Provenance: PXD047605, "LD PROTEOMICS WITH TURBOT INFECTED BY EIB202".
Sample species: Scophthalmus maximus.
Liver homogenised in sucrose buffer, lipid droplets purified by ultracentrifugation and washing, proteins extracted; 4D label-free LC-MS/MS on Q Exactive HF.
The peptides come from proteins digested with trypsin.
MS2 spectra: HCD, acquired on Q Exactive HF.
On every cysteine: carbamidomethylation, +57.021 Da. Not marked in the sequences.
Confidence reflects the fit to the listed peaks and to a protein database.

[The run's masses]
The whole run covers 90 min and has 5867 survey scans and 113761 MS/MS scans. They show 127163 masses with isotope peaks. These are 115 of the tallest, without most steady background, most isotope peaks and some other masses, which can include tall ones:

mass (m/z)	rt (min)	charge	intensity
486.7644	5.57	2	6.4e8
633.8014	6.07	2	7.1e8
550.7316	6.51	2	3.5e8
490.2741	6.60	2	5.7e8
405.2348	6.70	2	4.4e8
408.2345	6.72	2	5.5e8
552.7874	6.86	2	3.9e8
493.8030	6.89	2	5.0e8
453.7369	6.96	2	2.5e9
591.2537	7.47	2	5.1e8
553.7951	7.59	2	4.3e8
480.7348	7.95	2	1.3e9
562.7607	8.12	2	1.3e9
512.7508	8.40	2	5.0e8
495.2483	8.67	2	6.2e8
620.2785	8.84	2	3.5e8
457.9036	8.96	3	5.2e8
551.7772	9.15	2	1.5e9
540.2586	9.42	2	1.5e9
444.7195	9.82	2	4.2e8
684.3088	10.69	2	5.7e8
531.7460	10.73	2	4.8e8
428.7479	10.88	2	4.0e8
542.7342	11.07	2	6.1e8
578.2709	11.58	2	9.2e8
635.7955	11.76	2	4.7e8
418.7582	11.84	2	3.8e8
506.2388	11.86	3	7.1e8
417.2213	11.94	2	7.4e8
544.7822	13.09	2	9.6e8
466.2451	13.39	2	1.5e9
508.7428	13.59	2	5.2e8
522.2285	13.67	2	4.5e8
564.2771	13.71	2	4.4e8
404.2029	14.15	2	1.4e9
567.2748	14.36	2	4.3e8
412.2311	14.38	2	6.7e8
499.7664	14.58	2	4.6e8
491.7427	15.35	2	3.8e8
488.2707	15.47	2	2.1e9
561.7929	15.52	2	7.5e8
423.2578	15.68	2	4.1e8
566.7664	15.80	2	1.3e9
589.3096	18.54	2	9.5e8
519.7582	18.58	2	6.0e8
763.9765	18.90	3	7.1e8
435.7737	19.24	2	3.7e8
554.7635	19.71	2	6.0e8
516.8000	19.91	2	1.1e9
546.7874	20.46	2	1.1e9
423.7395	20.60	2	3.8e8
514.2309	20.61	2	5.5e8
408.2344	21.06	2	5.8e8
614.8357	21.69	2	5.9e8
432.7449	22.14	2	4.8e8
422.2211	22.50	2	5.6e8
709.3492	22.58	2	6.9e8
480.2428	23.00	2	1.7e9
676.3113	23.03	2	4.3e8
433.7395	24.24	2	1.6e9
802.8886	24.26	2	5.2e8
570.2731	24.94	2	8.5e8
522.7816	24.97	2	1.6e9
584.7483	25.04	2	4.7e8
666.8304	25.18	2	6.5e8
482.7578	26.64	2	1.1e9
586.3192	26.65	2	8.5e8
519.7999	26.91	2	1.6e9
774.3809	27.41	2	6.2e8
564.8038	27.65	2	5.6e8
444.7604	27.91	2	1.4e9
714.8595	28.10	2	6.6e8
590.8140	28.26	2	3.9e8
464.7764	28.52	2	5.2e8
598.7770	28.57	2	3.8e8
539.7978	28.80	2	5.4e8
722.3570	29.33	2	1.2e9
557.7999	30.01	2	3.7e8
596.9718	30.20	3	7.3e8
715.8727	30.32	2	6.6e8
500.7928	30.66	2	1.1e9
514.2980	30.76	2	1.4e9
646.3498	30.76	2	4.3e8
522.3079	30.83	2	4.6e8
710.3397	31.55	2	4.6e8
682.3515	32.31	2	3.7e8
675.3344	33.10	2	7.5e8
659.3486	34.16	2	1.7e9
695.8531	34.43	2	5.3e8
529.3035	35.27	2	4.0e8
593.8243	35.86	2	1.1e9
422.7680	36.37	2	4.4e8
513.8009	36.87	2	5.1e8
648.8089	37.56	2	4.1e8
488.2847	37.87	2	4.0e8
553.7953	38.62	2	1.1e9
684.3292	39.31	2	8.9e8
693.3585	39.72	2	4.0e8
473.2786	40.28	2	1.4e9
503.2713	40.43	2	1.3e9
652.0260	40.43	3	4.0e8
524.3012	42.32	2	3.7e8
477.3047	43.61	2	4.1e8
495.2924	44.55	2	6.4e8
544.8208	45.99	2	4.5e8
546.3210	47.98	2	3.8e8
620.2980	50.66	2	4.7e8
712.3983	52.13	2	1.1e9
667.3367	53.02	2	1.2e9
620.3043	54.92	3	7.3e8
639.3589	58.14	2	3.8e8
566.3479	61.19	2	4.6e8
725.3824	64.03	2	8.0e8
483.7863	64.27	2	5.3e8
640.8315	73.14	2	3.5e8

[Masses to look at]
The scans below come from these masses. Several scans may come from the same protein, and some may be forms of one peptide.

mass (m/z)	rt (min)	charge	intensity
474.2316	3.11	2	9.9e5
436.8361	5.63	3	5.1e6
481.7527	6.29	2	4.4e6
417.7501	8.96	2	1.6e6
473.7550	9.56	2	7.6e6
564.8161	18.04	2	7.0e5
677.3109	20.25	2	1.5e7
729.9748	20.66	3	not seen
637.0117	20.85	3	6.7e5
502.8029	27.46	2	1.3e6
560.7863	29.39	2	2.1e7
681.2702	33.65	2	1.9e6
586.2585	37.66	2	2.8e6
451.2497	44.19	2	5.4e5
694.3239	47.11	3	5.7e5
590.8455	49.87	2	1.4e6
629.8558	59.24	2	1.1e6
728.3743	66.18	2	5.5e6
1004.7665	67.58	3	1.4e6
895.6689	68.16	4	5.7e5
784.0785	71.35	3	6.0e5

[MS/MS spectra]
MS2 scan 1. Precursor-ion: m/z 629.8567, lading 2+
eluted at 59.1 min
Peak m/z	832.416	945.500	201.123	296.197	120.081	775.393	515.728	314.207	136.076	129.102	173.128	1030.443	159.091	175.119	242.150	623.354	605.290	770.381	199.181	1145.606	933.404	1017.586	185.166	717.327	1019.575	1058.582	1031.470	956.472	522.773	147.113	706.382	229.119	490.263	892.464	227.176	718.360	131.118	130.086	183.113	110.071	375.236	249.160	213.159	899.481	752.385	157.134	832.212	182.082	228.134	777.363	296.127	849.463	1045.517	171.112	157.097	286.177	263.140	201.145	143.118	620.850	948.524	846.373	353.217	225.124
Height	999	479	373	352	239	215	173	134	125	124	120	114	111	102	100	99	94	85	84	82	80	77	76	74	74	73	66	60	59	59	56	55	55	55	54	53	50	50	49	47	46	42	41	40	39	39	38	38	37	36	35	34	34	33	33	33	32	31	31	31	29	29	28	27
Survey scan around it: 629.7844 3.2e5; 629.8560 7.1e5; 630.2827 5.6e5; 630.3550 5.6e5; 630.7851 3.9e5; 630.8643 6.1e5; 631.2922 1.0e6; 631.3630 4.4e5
Sequence: LSILGGIDDLSR [confident, 99%]
Source protein: Peroxisomal ATPase PEX1 (SMAX5B_015763, A0A2U9D0N9)
Marked peaks:
143.118,int LG-CO
171.112,int LG
173.128,a2
175.119,y1
183.113,b2-H2O
199.181,int IL-CO
201.123,b2
227.176,int IL
228.134,int LGG
229.119,int ID
296.197,b3-H2O
314.207,b3
375.236,y3
490.263,y4
605.290,y5
620.850,precursor-H2O^2+
775.393,y7
832.416,y8
945.500,y9
1058.582,y10
1145.606,y11

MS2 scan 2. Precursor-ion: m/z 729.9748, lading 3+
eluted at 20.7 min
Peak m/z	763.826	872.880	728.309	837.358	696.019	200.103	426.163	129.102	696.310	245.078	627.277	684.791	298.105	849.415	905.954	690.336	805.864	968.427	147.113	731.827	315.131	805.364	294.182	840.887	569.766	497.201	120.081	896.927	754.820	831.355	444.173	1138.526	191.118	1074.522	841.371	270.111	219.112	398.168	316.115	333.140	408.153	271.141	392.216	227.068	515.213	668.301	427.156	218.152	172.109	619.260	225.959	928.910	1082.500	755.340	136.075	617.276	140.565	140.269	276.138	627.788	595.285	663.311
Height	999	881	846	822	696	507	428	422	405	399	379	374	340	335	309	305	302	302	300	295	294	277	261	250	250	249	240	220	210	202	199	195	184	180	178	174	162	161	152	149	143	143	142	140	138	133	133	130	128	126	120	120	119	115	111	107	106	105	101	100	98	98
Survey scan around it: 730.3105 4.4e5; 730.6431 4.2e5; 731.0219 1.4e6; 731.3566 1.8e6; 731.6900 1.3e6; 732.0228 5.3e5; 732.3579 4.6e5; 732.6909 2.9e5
Sequence: EDAQAFASDN[+0.9840]GIHYM[+15.9949]ESSAK [confident, 99%]
Source protein: Uncharacterized protein (SMAX5B_001396, A0A2U9CNZ6)
Marked peaks:
120.081,imm F
129.102,y1-H2O
136.075,imm Y
147.113,y1
172.109,int AQ-CO
191.118,int AF-CO
200.103,int AQ
218.152,y2
219.112,int AF
227.068,b2-H2O
245.078,b2
271.141,int AQA
298.105,b3-H2O
315.131,int DAQ
316.115,b3
392.216,y4
426.163,b4-H2O
444.173,b4
497.201,b5-H2O
515.213,b5
569.766,y10^2+
627.277,y11^2+
668.301,y6
684.791,y12^2+
696.310,y13-CH4SO^2+
728.309,y13^2+
731.827,y14-CH4SO^2+
754.820,y14-H2O^2+
763.826,y14^2+
805.364,y15-CH4SO^2+
805.864,y15-CH4SO^2+ isotope
831.355,y7
837.358,y15^2+
840.887,y16-CH4SO^2+
872.880,y16^2+
968.427,y8
1074.522,y10-CH4SO
1138.526,y10

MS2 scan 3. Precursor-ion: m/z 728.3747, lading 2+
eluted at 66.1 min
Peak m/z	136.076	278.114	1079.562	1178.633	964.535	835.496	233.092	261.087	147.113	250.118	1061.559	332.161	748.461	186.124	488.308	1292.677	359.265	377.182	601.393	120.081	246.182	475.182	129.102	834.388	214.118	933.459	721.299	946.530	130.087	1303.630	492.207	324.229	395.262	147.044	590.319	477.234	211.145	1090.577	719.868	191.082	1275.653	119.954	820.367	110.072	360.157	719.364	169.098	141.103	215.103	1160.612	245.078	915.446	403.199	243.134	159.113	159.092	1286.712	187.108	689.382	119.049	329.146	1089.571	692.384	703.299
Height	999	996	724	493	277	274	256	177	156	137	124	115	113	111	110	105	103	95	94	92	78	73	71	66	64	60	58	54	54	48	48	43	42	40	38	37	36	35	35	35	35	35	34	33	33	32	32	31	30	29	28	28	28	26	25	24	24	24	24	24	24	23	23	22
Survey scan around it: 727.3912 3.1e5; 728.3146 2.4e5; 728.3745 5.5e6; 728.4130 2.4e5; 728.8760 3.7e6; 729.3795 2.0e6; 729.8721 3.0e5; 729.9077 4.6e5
Sequence: YNVDESFLELVK [confident, 99%]
Source protein: Uncharacterized protein (SMAX5B_001396, A0A2U9CNZ6)
Marked peaks:
120.081,imm F
129.102,y1-H2O
130.087,y1-NH3
136.076,imm Y
147.113,y1
186.124,int NV-CO
187.108,int VD-CO
214.118,int NV
215.103,int VD
243.134,int LE
245.078,int DE
246.182,y2
250.118,a2
261.087,b2-NH3
278.114,b2
329.146,int NVD
359.265,y3
360.157,b3-NH3
377.182,b3
475.182,b4-NH3
477.234,int ESFL
488.308,y4
492.207,b4
601.393,y5
719.364,precursor-H2O^2+
719.868,precursor-H2O^2+ isotope
748.461,y6
835.496,y7
946.530,y8-H2O
964.535,y8
1061.559,y9-H2O
1079.562,y9
1160.612,y10-H2O
1178.633,y10
1275.653,y11-NH3
1292.677,y11

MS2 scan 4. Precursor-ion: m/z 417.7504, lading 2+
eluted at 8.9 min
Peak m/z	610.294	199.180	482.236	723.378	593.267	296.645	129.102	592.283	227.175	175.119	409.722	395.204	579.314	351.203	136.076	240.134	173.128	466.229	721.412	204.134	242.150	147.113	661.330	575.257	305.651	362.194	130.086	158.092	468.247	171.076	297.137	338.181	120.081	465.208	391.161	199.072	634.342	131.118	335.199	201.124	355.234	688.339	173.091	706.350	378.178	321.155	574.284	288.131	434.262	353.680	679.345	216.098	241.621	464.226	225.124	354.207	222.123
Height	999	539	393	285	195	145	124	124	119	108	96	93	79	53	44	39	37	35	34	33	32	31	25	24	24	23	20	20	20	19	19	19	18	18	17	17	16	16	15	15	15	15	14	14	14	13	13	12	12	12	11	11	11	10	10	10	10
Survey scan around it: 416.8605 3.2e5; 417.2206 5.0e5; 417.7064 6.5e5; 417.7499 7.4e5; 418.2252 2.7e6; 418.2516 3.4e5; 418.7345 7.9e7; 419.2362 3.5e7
Sequence: ISTVVSTK [fairly confident, 90%]
Source protein: Signal recognition particle 14 kDa protein (srp14, A0A6A4TD83)
Marked peaks:
129.102,y1-H2O
130.086,y1-NH3
147.113,y1
173.128,a2
201.124,b2
434.262,y4
721.412,y7
Likely co-fragmented peptide: LLQSGYR [z=2] - y1 175.119, b2 227.175, y2 338.181, b3 355.234, y3 395.204, y4 482.236, y5 610.294, y6 723.378

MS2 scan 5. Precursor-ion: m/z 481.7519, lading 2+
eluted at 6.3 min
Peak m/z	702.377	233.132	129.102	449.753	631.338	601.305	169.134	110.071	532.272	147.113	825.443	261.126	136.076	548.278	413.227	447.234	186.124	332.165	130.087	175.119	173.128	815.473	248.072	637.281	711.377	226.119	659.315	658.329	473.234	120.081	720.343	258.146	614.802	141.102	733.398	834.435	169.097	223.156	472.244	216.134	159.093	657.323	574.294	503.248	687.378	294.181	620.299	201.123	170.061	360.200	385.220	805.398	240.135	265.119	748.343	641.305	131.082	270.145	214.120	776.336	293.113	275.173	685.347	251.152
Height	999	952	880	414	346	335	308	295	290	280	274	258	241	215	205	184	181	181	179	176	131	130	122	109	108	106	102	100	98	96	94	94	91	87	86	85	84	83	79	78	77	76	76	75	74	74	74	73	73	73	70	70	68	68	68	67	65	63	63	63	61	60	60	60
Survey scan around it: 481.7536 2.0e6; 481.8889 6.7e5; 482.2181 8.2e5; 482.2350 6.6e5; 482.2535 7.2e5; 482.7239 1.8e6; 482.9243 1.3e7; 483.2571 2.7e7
Sequence: M[+15.9949]IAVEQQK [confident, 99%]
Source protein: Mitochondrial import inner membrane translocase subunit (TIMM8B, A0A2U9B3N7)
Marked peaks:
129.102,y1-H2O
130.087,y1-NH3
147.113,y1
233.132,a2
258.146,y2-NH3
261.126,b2
275.173,y2
332.165,b3
385.220,y3-H2O
413.227,b4-H2O
449.753,precursor-CH4SO^2+
473.234,precursor-NH3^2+
532.272,y4
631.338,y5
685.347,y6-NH3
702.377,y6
815.473,y7
Likely co-fragmented peptide: SKYEEMQTSANR [z=3] - y1 175.119, b2 216.134, y3 360.200, y4 447.234, y5 548.278, b5 637.281

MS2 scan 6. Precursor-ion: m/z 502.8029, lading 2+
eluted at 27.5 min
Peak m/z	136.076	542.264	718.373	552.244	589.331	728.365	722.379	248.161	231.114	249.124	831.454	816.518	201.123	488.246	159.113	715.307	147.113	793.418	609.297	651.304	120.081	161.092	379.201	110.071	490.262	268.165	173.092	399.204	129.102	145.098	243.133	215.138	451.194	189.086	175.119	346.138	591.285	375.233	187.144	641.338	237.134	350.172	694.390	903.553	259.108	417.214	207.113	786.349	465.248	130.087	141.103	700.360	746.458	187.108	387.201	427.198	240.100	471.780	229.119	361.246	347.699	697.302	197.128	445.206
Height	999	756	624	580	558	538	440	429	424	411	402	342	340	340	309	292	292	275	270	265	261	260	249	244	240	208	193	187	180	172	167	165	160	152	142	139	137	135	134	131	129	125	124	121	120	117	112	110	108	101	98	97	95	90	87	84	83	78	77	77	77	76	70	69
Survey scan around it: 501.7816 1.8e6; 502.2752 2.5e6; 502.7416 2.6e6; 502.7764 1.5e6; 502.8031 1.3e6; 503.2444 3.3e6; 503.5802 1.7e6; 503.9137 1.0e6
Sequence: TSGSVVITLK [fairly confident, 90%]
Source protein: Signal recognition particle 14 kDa protein (srp14, A0A6A4TD83)
Marked peaks:
129.102,y1-H2O
130.087,y1-NH3
147.113,y1
161.092,a2
189.086,b2
361.246,y3
816.518,y8
903.553,y9
Likely co-fragmented peptide: DIVHSGLAYTM[+15.9949]ER [z=3] - y1 175.119, b2 229.119, y3 451.194, b4 465.248, y4 552.244, b6 609.297, y5 715.307, b7 722.379, y6 786.349, b8 793.418

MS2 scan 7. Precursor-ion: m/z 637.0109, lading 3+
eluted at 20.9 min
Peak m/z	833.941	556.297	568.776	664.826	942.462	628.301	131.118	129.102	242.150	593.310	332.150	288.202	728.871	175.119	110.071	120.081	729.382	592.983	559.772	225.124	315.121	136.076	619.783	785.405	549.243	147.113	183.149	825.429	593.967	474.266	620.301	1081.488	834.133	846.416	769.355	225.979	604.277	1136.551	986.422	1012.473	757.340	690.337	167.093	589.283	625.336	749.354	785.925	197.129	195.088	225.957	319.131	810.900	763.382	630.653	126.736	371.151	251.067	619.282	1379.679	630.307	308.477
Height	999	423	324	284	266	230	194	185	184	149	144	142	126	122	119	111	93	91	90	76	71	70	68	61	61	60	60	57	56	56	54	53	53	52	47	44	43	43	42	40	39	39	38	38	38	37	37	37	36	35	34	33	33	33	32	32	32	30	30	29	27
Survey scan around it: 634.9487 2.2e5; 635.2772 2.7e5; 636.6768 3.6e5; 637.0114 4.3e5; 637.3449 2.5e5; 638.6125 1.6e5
Sequence: LQPLKPLREEDDGEIR selected as M+1 [confident, 99%]
Source protein: Peroxisomal ATPase PEX1 (SMAX5B_015763, A0A2U9D0N9)
Marked peaks:
175.119,y1
225.124,b2-NH3
242.150,b2
288.202,y2
474.266,y4
556.297,y14^3+
589.283,y5
664.826,y11^2+
728.871,y12^2+
785.405,y13^2+
810.900,b14^2+
825.429,y14-NH3^2+
833.941,y14^2+

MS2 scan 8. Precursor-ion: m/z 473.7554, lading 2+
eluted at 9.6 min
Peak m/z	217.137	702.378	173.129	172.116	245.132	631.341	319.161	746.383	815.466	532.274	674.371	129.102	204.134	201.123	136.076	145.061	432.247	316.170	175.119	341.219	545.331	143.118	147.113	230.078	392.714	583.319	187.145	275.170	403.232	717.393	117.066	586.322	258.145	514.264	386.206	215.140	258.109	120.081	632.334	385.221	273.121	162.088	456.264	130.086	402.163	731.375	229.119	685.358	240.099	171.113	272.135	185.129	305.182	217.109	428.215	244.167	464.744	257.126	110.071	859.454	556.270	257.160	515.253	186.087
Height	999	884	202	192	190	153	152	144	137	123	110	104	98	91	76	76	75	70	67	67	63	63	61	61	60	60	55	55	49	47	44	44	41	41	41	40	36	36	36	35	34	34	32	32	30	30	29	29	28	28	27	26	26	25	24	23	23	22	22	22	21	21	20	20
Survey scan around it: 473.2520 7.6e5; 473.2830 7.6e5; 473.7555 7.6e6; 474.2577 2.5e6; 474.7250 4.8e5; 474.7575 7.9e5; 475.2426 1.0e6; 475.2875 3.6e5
Relative to scan 5, the neutral mass is about 15.99 Da lighter. The peaks in common include scan 5's y1, y2, y4, y5, y6 and y7. Shifted by that mass: that scan's b2 to 245.132, b3 to 316.170.
Sequence: MIAVEQQK [confident, 99%]
Source protein: Mitochondrial import inner membrane translocase subunit (TIMM8B, A0A2U9B3N7)
Marked peaks:
129.102,y1-H2O
130.086,y1-NH3
143.118,int AV-CO
147.113,y1
171.113,int AV
185.129,int IA
201.123,int VE-CO
217.137,a2
229.119,int VE
240.099,int EQ-H2O
245.132,b2
257.126,int QQ
257.160,y2-H2O
258.109,int EQ
258.145,y2-NH3
275.170,y2
316.170,b3
385.221,y3-H2O
386.206,y3-NH3
403.232,y3
428.215,int AVEQ
514.264,y4-H2O
532.274,y4
631.341,y5
685.358,y6-NH3
702.378,y6
815.466,y7

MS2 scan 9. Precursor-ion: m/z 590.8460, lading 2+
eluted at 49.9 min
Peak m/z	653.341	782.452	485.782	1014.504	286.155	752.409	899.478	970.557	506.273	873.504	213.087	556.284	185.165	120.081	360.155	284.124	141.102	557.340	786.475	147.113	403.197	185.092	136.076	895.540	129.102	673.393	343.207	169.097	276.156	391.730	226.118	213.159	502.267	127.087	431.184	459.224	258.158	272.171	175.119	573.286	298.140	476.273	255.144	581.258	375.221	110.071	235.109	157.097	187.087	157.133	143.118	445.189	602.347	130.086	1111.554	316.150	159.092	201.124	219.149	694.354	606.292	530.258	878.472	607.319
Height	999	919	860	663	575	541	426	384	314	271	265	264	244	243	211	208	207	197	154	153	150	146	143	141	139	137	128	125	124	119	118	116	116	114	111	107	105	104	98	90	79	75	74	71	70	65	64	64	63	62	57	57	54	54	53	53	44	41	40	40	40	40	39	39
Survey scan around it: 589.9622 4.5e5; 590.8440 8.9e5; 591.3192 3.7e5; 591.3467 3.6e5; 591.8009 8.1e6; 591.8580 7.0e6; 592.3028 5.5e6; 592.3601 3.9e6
Sequence: VWIPQPLATR [leaning, 80%]; else something unlisted [doubtful, 20%]
Source protein: Peroxisomal ATPase PEX1 (SMAX5B_015763, A0A2U9D0N9), if the peptide is right
Marked peaks:
159.092,imm W
175.119,y1
258.158,a2
286.155,b2
343.207,y6^2+
391.730,y7^2+
557.340,y5
607.319,b5-NH3
782.452,y7
895.540,y8
Likely co-fragmented peptide: APDFVFYAPR [z=2] - b2 169.097, y2 272.171, b3 284.124, y4 506.273, b5 530.258, y5 653.341, y6 752.409, y7 899.478, y8 1014.504, y9 1111.554

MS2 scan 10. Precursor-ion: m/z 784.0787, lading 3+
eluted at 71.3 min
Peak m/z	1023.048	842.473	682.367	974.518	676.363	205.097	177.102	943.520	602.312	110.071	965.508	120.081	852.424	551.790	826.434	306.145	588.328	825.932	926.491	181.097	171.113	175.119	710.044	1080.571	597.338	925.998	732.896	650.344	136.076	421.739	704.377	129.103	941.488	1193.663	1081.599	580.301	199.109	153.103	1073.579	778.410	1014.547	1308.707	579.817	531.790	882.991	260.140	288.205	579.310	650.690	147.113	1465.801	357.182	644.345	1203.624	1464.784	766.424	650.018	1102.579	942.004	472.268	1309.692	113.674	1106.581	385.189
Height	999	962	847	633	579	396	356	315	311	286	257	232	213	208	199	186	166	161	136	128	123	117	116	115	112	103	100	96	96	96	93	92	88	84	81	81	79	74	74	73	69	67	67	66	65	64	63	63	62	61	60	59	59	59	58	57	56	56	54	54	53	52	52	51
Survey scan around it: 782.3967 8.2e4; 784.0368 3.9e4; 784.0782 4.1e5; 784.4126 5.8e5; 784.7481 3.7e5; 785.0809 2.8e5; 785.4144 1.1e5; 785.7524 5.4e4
Sequence: GFTPPSLWGVDLHTPSAIGLER [confident, 99%]
Source protein: Peroxisomal ATPase PEX1 (SMAX5B_015763, A0A2U9D0N9)
Marked peaks:
110.071,imm H
120.081,imm F
171.113,int IG
175.119,y1
177.102,a2
181.097,int TP-H2O
199.109,int TP
205.097,b2
306.145,b3
385.189,b4-H2O
421.739,y8^2+
472.268,y9^2+
531.790,y10-H2O^2+
588.328,y11-H2O^2+
597.338,y11^2+
682.367,y19^3+
704.377,y13^2+
732.896,y14^2+
778.410,precursor-NH3^3+
825.932,y15^2+
826.434,y15^2+ isotope
842.473,y8
925.998,y17^2+
926.491,y9-NH3
943.520,y9
965.508,y18-H2O^2+
974.518,y18^2+
1023.048,y19^2+
1073.579,y20^2+
1080.571,y10
1193.663,y11
1308.707,y12
1464.784,y14

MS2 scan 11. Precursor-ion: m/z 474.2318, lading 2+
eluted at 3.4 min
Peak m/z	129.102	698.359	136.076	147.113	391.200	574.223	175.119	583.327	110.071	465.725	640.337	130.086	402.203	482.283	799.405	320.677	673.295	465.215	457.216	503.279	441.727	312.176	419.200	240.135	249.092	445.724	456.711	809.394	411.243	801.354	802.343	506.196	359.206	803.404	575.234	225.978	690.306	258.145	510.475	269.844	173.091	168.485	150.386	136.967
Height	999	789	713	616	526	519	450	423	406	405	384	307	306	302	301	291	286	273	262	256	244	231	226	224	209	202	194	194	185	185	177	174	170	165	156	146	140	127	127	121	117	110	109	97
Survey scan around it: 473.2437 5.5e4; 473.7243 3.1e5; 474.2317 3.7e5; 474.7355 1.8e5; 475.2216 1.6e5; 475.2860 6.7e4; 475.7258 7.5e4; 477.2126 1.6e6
Sequence: GSYHEVQK [confident, 99%]
Source protein: Uncharacterized protein (SMAX5B_001396, A0A2U9CNZ6)
Marked peaks:
110.071,imm H
129.102,y1-H2O
130.086,y1-NH3
136.076,imm Y
147.113,y1
258.145,y2-NH3
320.677,y5^2+
402.203,y6^2+
445.724,y7^2+
465.725,precursor-NH3^2+
503.279,y4
574.223,b5
640.337,y5
673.295,b6
801.354,b7
803.404,y6
Likely co-fragmented peptide: M[+15.9949]TDTAVHR [z=2] - y1 175.119, b2 249.092, y2 312.176, y3 411.243, y4 482.283, y5 583.327, y6 698.359, y7 799.405

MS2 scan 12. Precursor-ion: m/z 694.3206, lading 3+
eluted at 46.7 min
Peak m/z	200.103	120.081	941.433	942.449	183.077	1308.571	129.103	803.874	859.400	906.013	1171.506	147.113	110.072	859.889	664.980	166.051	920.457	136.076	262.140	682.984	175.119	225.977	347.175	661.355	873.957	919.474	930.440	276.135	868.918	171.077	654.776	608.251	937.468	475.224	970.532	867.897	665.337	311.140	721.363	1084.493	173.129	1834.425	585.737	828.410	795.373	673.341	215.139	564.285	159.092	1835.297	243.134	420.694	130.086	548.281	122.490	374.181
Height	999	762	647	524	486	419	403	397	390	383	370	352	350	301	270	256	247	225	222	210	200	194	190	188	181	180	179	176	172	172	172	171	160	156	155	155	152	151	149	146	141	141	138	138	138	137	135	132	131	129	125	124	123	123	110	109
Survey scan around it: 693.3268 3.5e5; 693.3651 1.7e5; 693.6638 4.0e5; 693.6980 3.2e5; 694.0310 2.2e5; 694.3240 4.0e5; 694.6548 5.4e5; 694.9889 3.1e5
Sequence: AQFQAQVHSFTDICWDK [confident, 99%]
Source protein: Mitochondrial import inner membrane translocase subunit (TIMM8B, A0A2U9B3N7)
Marked peaks:
110.072,imm H
120.081,imm F
129.103,y1-H2O
130.086,y1-NH3
147.113,y1
159.092,imm W
183.077,b2-NH3
200.103,b2
262.140,y2
276.135,int QF
347.175,b3
475.224,b4
608.251,y4
654.776,y10^2+
803.874,y13^2+
859.400,y14-NH3^2+
867.897,y14^2+
941.433,y15^2+
1084.493,y8
1171.506,y9
1308.571,y10

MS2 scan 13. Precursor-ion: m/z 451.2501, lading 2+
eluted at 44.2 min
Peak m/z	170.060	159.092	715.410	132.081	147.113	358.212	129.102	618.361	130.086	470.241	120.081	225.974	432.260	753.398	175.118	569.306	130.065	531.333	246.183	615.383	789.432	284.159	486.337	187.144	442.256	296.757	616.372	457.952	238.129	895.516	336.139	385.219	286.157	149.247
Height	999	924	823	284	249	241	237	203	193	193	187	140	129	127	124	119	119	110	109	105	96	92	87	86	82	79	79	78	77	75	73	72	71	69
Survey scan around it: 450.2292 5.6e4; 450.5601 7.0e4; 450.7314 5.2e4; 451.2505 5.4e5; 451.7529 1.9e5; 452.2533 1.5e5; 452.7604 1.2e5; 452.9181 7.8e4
Sequence: WPSVWVK [confident, 99%]
Source protein: CCHC-type domain-containing protein (F2P81_024079, A0A6A4RT23)
Marked peaks:
129.102,y1-H2O
130.086,y1-NH3
147.113,y1
159.092,imm W
246.183,y2
284.159,int PSV
286.157,int VW
358.212,y6^2+
432.260,y3
470.241,b4
531.333,y4
569.306,int PSVWV
618.361,y5
715.410,y6

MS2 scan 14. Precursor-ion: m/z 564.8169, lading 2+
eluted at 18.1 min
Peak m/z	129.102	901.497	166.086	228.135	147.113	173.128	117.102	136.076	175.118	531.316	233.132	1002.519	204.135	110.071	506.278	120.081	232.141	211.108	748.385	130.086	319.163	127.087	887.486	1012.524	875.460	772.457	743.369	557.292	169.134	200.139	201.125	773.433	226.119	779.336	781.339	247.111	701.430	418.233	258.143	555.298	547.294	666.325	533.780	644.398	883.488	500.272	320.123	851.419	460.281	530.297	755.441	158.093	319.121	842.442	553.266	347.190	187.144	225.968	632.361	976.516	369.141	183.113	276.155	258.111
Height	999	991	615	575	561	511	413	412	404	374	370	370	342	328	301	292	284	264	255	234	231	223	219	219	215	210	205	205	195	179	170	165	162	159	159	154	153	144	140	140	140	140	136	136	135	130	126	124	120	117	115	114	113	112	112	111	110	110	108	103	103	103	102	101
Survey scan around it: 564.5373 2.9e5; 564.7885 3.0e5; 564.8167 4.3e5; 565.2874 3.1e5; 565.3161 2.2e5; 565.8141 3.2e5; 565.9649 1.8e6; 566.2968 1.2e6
Sequence: VQEQLALAEK [confident, 99%]
Source protein: CC chemokine receptor 9 (SMAX5B_017126, A0A2U9CKI3)
Marked peaks:
129.102,y1-H2O
130.086,y1-NH3
147.113,y1
200.139,a2
211.108,b2-NH3
228.135,b2
258.143,y2-H2O
276.155,y2
347.190,y3
460.281,y4
506.278,y9-H2O^2+
531.316,y5
644.398,y6
755.441,y7-NH3
772.457,y7
883.488,y8-H2O
901.497,y8
1012.524,y9-NH3

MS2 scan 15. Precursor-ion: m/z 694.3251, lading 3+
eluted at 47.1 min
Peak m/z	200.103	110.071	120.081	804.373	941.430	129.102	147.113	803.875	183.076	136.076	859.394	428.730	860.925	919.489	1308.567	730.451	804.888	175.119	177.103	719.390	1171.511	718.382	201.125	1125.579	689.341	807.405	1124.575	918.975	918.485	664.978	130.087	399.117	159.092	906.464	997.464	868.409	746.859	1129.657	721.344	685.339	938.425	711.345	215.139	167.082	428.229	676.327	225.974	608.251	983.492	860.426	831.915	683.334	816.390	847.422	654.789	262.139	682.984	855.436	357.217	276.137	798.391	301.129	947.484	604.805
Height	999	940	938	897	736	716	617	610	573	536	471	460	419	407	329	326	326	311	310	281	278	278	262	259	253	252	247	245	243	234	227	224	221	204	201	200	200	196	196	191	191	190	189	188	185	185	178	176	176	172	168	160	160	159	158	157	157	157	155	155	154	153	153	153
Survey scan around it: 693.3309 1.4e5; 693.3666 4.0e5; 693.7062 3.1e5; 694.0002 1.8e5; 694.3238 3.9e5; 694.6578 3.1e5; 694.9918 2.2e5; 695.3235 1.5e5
The same precursor as scan 12 and at about the same time. Shared peaks include scan 12's y1, y2, y4, y9, y10, y10^2+, y13^2+ and y15^2+.
Sequence: AQFQAQVHSFTDICWDK [confident, 99%]
Source protein: Mitochondrial import inner membrane translocase subunit (TIMM8B, A0A2U9B3N7)
Marked peaks:
110.071,imm H
120.081,imm F
129.102,y1-H2O
130.087,y1-NH3
147.113,y1
159.092,imm W
183.076,b2-NH3
200.103,b2
262.139,y2
608.251,y4
654.789,y10^2+
721.344,y5
803.875,y13^2+
804.373,y13^2+ isotope
859.394,y14-NH3^2+
941.430,y15^2+
1171.511,y9
1308.567,y10

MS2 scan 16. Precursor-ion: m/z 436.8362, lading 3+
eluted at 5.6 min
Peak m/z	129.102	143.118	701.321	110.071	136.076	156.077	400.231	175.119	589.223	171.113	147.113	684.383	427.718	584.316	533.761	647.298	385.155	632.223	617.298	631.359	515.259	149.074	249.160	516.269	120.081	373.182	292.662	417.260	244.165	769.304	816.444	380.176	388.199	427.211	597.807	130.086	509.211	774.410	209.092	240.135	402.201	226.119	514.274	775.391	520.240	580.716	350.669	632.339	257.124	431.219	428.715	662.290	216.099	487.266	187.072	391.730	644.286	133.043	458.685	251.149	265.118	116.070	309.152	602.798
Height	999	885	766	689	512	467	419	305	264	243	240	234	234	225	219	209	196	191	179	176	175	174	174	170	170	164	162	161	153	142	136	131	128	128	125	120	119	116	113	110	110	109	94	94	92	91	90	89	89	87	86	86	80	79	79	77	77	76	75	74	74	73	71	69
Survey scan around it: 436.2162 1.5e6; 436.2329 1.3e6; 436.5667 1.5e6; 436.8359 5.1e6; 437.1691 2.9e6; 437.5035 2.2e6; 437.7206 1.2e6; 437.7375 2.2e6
Sequence: MCTFHSCQTH [confident, 99%]
Source protein: Serotransferrin (tfa, A0A2U9BJ92)
Marked peaks:
110.071,imm H
120.081,imm F
133.043,imm C(cam)
156.077,y1
257.124,y2
385.155,y6^2+
458.685,y7^2+
509.211,y8^2+
580.716,y9-NH3^2+
589.223,y9^2+
769.304,y6

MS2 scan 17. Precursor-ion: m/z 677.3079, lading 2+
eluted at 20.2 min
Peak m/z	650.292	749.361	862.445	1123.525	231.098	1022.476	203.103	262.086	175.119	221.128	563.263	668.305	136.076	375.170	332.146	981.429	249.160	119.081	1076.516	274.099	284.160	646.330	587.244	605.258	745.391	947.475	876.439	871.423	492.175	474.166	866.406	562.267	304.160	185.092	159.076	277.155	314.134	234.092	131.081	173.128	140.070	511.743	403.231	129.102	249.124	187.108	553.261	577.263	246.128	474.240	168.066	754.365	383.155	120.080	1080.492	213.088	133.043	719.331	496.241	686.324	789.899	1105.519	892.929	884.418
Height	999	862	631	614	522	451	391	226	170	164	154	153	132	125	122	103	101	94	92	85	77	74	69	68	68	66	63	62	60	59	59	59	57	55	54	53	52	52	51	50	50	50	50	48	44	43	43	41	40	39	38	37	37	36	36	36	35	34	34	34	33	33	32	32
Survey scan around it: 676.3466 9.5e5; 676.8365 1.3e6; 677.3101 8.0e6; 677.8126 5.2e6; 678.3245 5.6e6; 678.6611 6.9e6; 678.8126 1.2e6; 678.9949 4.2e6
Sequence: TETCLVSCVER [confident, 99%]
Source protein: Mitochondrial import inner membrane translocase subunit (TIMM8B, A0A2U9B3N7)
Marked peaks:
133.043,imm C(cam)
175.119,y1
187.108,int VS
203.103,a2
213.088,b2-H2O
231.098,b2
234.092,int TC-CO
262.086,int TC
304.160,y2
314.134,b3-H2O
332.146,b3
375.170,int TCL
403.231,y3
474.166,b4-H2O
474.240,int TCLV
492.175,b4
511.743,y8^2+
553.261,y9-H2O^2+
562.267,y9^2+
563.263,y4
577.263,a5
587.244,b5-H2O
605.258,b5
650.292,y5
668.305,precursor-H2O^2+
686.324,b6-H2O
749.361,y6
862.445,y7
1022.476,y8
1105.519,y9-H2O
1123.525,y9
Likely co-fragmented peptide: SADVDFDNSVER [z=2] - b2 159.076, y6 719.331, y7 866.406, y8 981.429, y9 1080.492

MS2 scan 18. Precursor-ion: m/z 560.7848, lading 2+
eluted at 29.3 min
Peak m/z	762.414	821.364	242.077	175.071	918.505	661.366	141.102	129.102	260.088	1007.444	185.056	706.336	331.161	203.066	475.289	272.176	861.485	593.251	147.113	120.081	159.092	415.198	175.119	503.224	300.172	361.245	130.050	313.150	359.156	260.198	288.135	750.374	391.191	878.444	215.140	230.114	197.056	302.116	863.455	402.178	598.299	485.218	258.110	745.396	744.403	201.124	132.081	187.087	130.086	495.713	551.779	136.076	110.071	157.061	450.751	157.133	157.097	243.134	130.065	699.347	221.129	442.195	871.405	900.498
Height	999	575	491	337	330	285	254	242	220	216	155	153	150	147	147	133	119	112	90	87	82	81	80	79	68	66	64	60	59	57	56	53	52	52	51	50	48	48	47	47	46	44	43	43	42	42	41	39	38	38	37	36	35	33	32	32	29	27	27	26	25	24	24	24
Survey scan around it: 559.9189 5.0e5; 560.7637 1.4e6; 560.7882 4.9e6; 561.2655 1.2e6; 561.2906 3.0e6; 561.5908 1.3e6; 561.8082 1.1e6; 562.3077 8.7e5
Sequence: DSGVTWNTLK [confident, 99%]
Source protein: Serotransferrin (tfa, A0A2U9BJ92)
Marked peaks:
129.102,y1-H2O
130.086,y1-NH3
147.113,y1
157.097,int GV
159.092,imm W
175.071,a2
185.056,b2-H2O
201.124,int VT
203.066,b2
215.140,int TL
242.077,b3-H2O
260.088,b3
260.198,y2
288.135,int TW
331.161,a4
359.156,b4
361.245,y3
402.178,int TWN
442.195,b5-H2O
450.751,y8-H2O^2+
475.289,y4
503.224,int TWNT
551.779,precursor-H2O^2+
661.366,y5
744.403,y6-H2O
745.396,y6-NH3
762.414,y6
861.485,y7
900.498,y8-H2O
918.505,y8

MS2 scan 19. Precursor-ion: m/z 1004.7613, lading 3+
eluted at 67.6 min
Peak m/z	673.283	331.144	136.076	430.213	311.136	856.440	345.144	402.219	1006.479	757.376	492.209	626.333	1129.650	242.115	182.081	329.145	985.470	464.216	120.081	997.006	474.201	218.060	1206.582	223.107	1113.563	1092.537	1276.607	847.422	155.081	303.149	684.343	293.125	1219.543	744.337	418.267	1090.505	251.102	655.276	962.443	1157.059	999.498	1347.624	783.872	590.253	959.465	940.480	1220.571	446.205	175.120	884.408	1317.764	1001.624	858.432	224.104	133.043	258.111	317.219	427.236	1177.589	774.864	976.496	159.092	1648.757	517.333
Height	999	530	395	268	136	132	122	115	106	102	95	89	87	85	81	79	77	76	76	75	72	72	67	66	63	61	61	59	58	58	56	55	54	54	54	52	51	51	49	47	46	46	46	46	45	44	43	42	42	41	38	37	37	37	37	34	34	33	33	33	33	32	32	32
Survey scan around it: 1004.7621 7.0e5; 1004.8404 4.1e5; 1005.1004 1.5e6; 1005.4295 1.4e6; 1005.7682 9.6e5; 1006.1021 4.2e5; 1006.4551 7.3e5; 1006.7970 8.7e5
Sequence: CGLVPVMVEQYDQEQCSSTGAPGSSYY [confident, 99%]
Source protein: Serotransferrin (tfa, A0A2U9BJ92)
Marked peaks:
133.043,a1
136.076,imm Y
155.081,int PG
182.081,y1
218.060,b2
223.107,int SY-CO
224.104,int PGS-H2O
242.115,int PGS
251.102,int SY
258.111,int EQ
303.149,a3
329.145,int PGSS
331.144,b3
345.144,y2
402.219,a4
427.236,int VPVM
430.213,b4
492.209,int PGSSY
626.333,b6
655.276,y6-H2O
673.283,y6
684.343,int PVMVEQ
757.376,b7
856.440,b8
1276.607,b11

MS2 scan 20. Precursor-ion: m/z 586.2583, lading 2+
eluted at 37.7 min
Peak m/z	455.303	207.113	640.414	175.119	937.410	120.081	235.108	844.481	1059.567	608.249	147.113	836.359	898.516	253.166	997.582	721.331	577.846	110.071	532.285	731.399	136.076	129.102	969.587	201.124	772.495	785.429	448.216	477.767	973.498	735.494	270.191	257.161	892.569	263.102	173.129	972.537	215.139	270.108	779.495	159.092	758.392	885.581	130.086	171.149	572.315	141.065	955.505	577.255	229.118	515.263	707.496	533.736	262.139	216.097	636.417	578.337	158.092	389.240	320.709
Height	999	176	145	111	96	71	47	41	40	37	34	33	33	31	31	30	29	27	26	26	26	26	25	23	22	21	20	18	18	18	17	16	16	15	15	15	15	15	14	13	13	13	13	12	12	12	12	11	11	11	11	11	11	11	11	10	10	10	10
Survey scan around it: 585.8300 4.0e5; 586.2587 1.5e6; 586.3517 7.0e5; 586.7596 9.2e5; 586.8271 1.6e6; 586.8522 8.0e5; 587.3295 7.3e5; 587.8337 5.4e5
Relative to scan 12, this peptide measures about 909.44 Da lighter. Shared peaks include that scan's y1, y2 and y4.
Sequence: SFTDICWDK [confident, 99%]
Source protein: Mitochondrial import inner membrane translocase subunit (TIMM8B, A0A2U9B3N7)
Marked peaks:
120.081,imm F
129.102,y1-H2O
130.086,y1-NH3
147.113,y1
159.092,imm W
207.113,a2
235.108,b2
262.139,y2
448.216,y3
533.736,y8-H2O^2+
577.255,precursor-H2O^2+
608.249,y4
721.331,y5
836.359,y6
937.410,y7

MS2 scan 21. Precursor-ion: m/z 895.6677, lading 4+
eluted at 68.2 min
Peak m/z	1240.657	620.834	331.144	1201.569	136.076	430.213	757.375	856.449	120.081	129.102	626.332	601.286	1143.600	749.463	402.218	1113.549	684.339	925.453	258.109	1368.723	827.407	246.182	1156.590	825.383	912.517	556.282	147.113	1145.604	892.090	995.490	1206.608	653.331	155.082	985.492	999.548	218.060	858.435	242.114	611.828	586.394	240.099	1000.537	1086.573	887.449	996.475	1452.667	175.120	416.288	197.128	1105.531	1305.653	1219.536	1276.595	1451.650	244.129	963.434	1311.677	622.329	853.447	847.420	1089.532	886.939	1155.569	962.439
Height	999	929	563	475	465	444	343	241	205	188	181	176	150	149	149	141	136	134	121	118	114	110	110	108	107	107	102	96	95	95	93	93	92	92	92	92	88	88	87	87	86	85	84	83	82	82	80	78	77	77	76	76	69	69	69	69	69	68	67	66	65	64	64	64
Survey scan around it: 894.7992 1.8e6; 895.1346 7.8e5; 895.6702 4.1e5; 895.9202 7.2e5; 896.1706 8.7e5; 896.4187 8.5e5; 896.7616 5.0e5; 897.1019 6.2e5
Compared with scan 19, the neutral mass is about 567.38 Da heavier. Shared peaks include scan 19's b2, b3, b4, b6, b7, b8 and b11. Shifted by that mass: scan 19's y1 to 749.463 (y7 here), y2 to 912.517 (y8 here), y6 to 1240.657 (y12 here).
Sequence: CGLVPVMVEQYDQEQCSSTGAPGSSYYAVAVVK [confident, 99%]
Source protein: Serotransferrin (tfa, A0A2U9BJ92)
Marked peaks:
129.102,y1-H2O
136.076,imm Y
147.113,y1
155.082,int PG
197.128,int VP
218.060,b2
240.099,int EQ-H2O
242.114,int PGS
246.182,y2
258.109,int EQ
331.144,b3
402.218,a4
416.288,y4
430.213,b4
556.282,int PVMVE
586.394,y6
611.828,y12-H2O^2+
620.834,y12^2+
626.332,b6
684.339,int PVMVEQ
749.463,y7
757.375,b7
856.449,b8
912.517,y8
985.492,b9
999.548,y9
1086.573,y10
1113.549,b10
1143.600,y11
1240.657,y12
1276.595,b11
1311.677,y13
1368.723,y14

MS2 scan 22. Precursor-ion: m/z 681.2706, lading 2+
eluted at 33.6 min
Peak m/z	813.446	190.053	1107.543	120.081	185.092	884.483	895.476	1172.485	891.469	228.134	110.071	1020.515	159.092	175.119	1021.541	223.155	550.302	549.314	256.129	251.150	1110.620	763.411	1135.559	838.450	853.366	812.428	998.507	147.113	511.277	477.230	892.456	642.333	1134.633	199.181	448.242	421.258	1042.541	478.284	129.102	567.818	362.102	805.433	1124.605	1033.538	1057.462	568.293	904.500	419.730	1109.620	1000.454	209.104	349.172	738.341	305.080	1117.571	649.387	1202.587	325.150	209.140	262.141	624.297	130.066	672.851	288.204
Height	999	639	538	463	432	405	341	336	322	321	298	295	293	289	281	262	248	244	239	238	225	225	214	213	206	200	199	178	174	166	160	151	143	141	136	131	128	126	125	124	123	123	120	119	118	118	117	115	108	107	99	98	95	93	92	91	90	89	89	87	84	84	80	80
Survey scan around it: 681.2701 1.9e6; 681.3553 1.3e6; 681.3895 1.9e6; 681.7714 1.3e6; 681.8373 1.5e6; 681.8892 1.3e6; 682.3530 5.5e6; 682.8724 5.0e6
Sequence: [+42.0106]-M[+15.9949]DGFDNFGASDK [confident, 99%]
Source protein: Mitochondrial import inner membrane translocase subunit (TIMM8B, A0A2U9B3N7)
Marked peaks:
120.081,imm F
129.102,y1-H2O
147.113,y1
190.053,b1
262.141,y2
305.080,b2
349.172,y3
362.102,b3
477.230,y5
624.297,y6
738.341,y7
853.366,y8
1057.462,y10
1172.485,y11
Likely co-fragmented peptide: VQLHAPGLEELR [z=2] - y1 175.119, b2 228.134, y2 288.204, b5 549.314, y7 813.446, y8 884.483, y9 1021.541, y10 1134.633

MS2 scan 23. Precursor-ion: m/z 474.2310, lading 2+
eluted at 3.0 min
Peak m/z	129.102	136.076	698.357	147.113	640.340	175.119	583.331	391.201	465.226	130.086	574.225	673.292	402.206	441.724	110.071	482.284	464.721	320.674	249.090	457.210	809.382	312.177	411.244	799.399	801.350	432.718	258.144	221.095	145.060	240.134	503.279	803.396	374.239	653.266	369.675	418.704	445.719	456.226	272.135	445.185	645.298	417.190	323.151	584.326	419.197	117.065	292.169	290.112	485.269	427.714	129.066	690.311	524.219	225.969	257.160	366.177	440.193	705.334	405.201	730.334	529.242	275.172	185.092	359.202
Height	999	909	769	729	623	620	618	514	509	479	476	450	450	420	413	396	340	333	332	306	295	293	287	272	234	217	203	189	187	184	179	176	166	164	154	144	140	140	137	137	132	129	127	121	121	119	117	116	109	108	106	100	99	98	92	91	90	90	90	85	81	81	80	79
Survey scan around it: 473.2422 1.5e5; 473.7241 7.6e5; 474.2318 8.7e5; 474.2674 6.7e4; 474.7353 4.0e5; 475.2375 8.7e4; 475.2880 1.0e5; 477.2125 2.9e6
The same precursor as scan 11 and at about the same time. Recurring here: that scan's b7, y1, y4, y5, y5^2+, y6, y6^2+ and y7^2+.
Sequence: GSYHEVQK [confident, 99%]
Source protein: Uncharacterized protein (SMAX5B_001396, A0A2U9CNZ6)
Marked peaks:
110.071,imm H
117.065,a2
129.102,y1-H2O
130.086,y1-NH3
136.076,imm Y
145.060,b2
147.113,y1
257.160,y2-H2O
258.144,y2-NH3
275.172,y2
290.112,b3-H2O
320.674,y5^2+
366.177,int HEV
374.239,y3
402.206,y6^2+
417.190,a4
445.185,b4
445.719,y7^2+
465.226,precursor-H2O^2+
485.269,y4-H2O
503.279,y4
529.242,int YHEV
574.225,b5
640.340,y5
645.298,a6
673.292,b6
801.350,b7
803.396,y6
Likely co-fragmented peptide: M[+15.9949]TDTAVHR [z=2] - y1 175.119, b2 249.090, y2 312.177, y3 411.244, y4 482.284, y5 583.331, y6 698.357, y7 799.399

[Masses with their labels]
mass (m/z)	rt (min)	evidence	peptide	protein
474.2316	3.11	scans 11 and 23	GSYHEVQK	Uncharacterized protein (A0A2U9CNZ6)
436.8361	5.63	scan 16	MCTFHSCQTH	tfa
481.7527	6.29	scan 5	M[+15.9949]IAVEQQK	TIMM8B
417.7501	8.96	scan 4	ISTVVSTK	srp14
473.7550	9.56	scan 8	MIAVEQQK	TIMM8B
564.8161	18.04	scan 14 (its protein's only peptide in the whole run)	VQEQLALAEK	CC chemokine receptor 9 (A0A2U9CKI3) (rests on one peptide)
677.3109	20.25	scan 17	TETCLVSCVER	TIMM8B
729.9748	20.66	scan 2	EDAQAFASDN[+0.9840]GIHYM[+15.9949]ESSAK	Uncharacterized protein (A0A2U9CNZ6)
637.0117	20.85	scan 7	LQPLKPLREEDDGEIR selected as M+1	Peroxisomal ATPase PEX1 (A0A2U9D0N9)
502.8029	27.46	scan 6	TSGSVVITLK	srp14
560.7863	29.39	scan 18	DSGVTWNTLK	tfa
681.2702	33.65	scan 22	[+42.0106]-M[+15.9949]DGFDNFGASDK	TIMM8B
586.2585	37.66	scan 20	SFTDICWDK	TIMM8B
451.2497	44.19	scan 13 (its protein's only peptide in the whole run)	WPSVWVK	CCHC-type domain-containing protein (A0A6A4RT23) (rests on one peptide)
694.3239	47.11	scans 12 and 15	AQFQAQVHSFTDICWDK	TIMM8B
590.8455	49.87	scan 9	VWIPQPLATR (uncertain)	Peroxisomal ATPase PEX1 (A0A2U9D0N9), if the peptide is right
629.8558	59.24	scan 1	LSILGGIDDLSR	Peroxisomal ATPase PEX1 (A0A2U9D0N9)
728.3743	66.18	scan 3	YNVDESFLELVK	Uncharacterized protein (A0A2U9CNZ6)
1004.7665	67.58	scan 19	CGLVPVMVEQYDQEQCSSTGAPGSSYY	tfa
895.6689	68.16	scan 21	CGLVPVMVEQYDQEQCSSTGAPGSSYYAVAVVK	tfa
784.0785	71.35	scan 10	GFTPPSLWGVDLHTPSAIGLER	Peroxisomal ATPase PEX1 (A0A2U9D0N9)

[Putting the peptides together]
- Scans 1, 7 and 10: 3 peptides of Peroxisomal ATPase PEX1 (SMAX5B_015763, A0A2U9D0N9). These scans cover residues 408-423, 515-526 and 781-802 of its 1245 residues. Scan 9 may belong here too.
- Scans 2, 3, 11 and 23: 3 peptides of Uncharacterized protein (SMAX5B_001396, A0A2U9CNZ6). These scans cover residues 92-99, 133-152 and 155-166 of its 197 residues.
- Scans 4 and 6: 2 peptides of Signal recognition particle 14 kDa protein (srp14, A0A6A4TD83). These scans cover residues 22-31 and 67-74 of its 110 residues.
- Scans 5, 8, 12, 15, 17, 20 and 22: 5 peptides of Mitochondrial import inner membrane translocase subunit (TIMM8B, A0A2U9B3N7). These scans cover residues 1-12, 21-45 and 58-68 of its 89 residues.
- Scans 16, 18, 19 and 21: 4 peptides of Serotransferrin (tfa, A0A2U9BJ92). These scans cover residues 401-433, 435-444 and 676-685 of its 685 residues.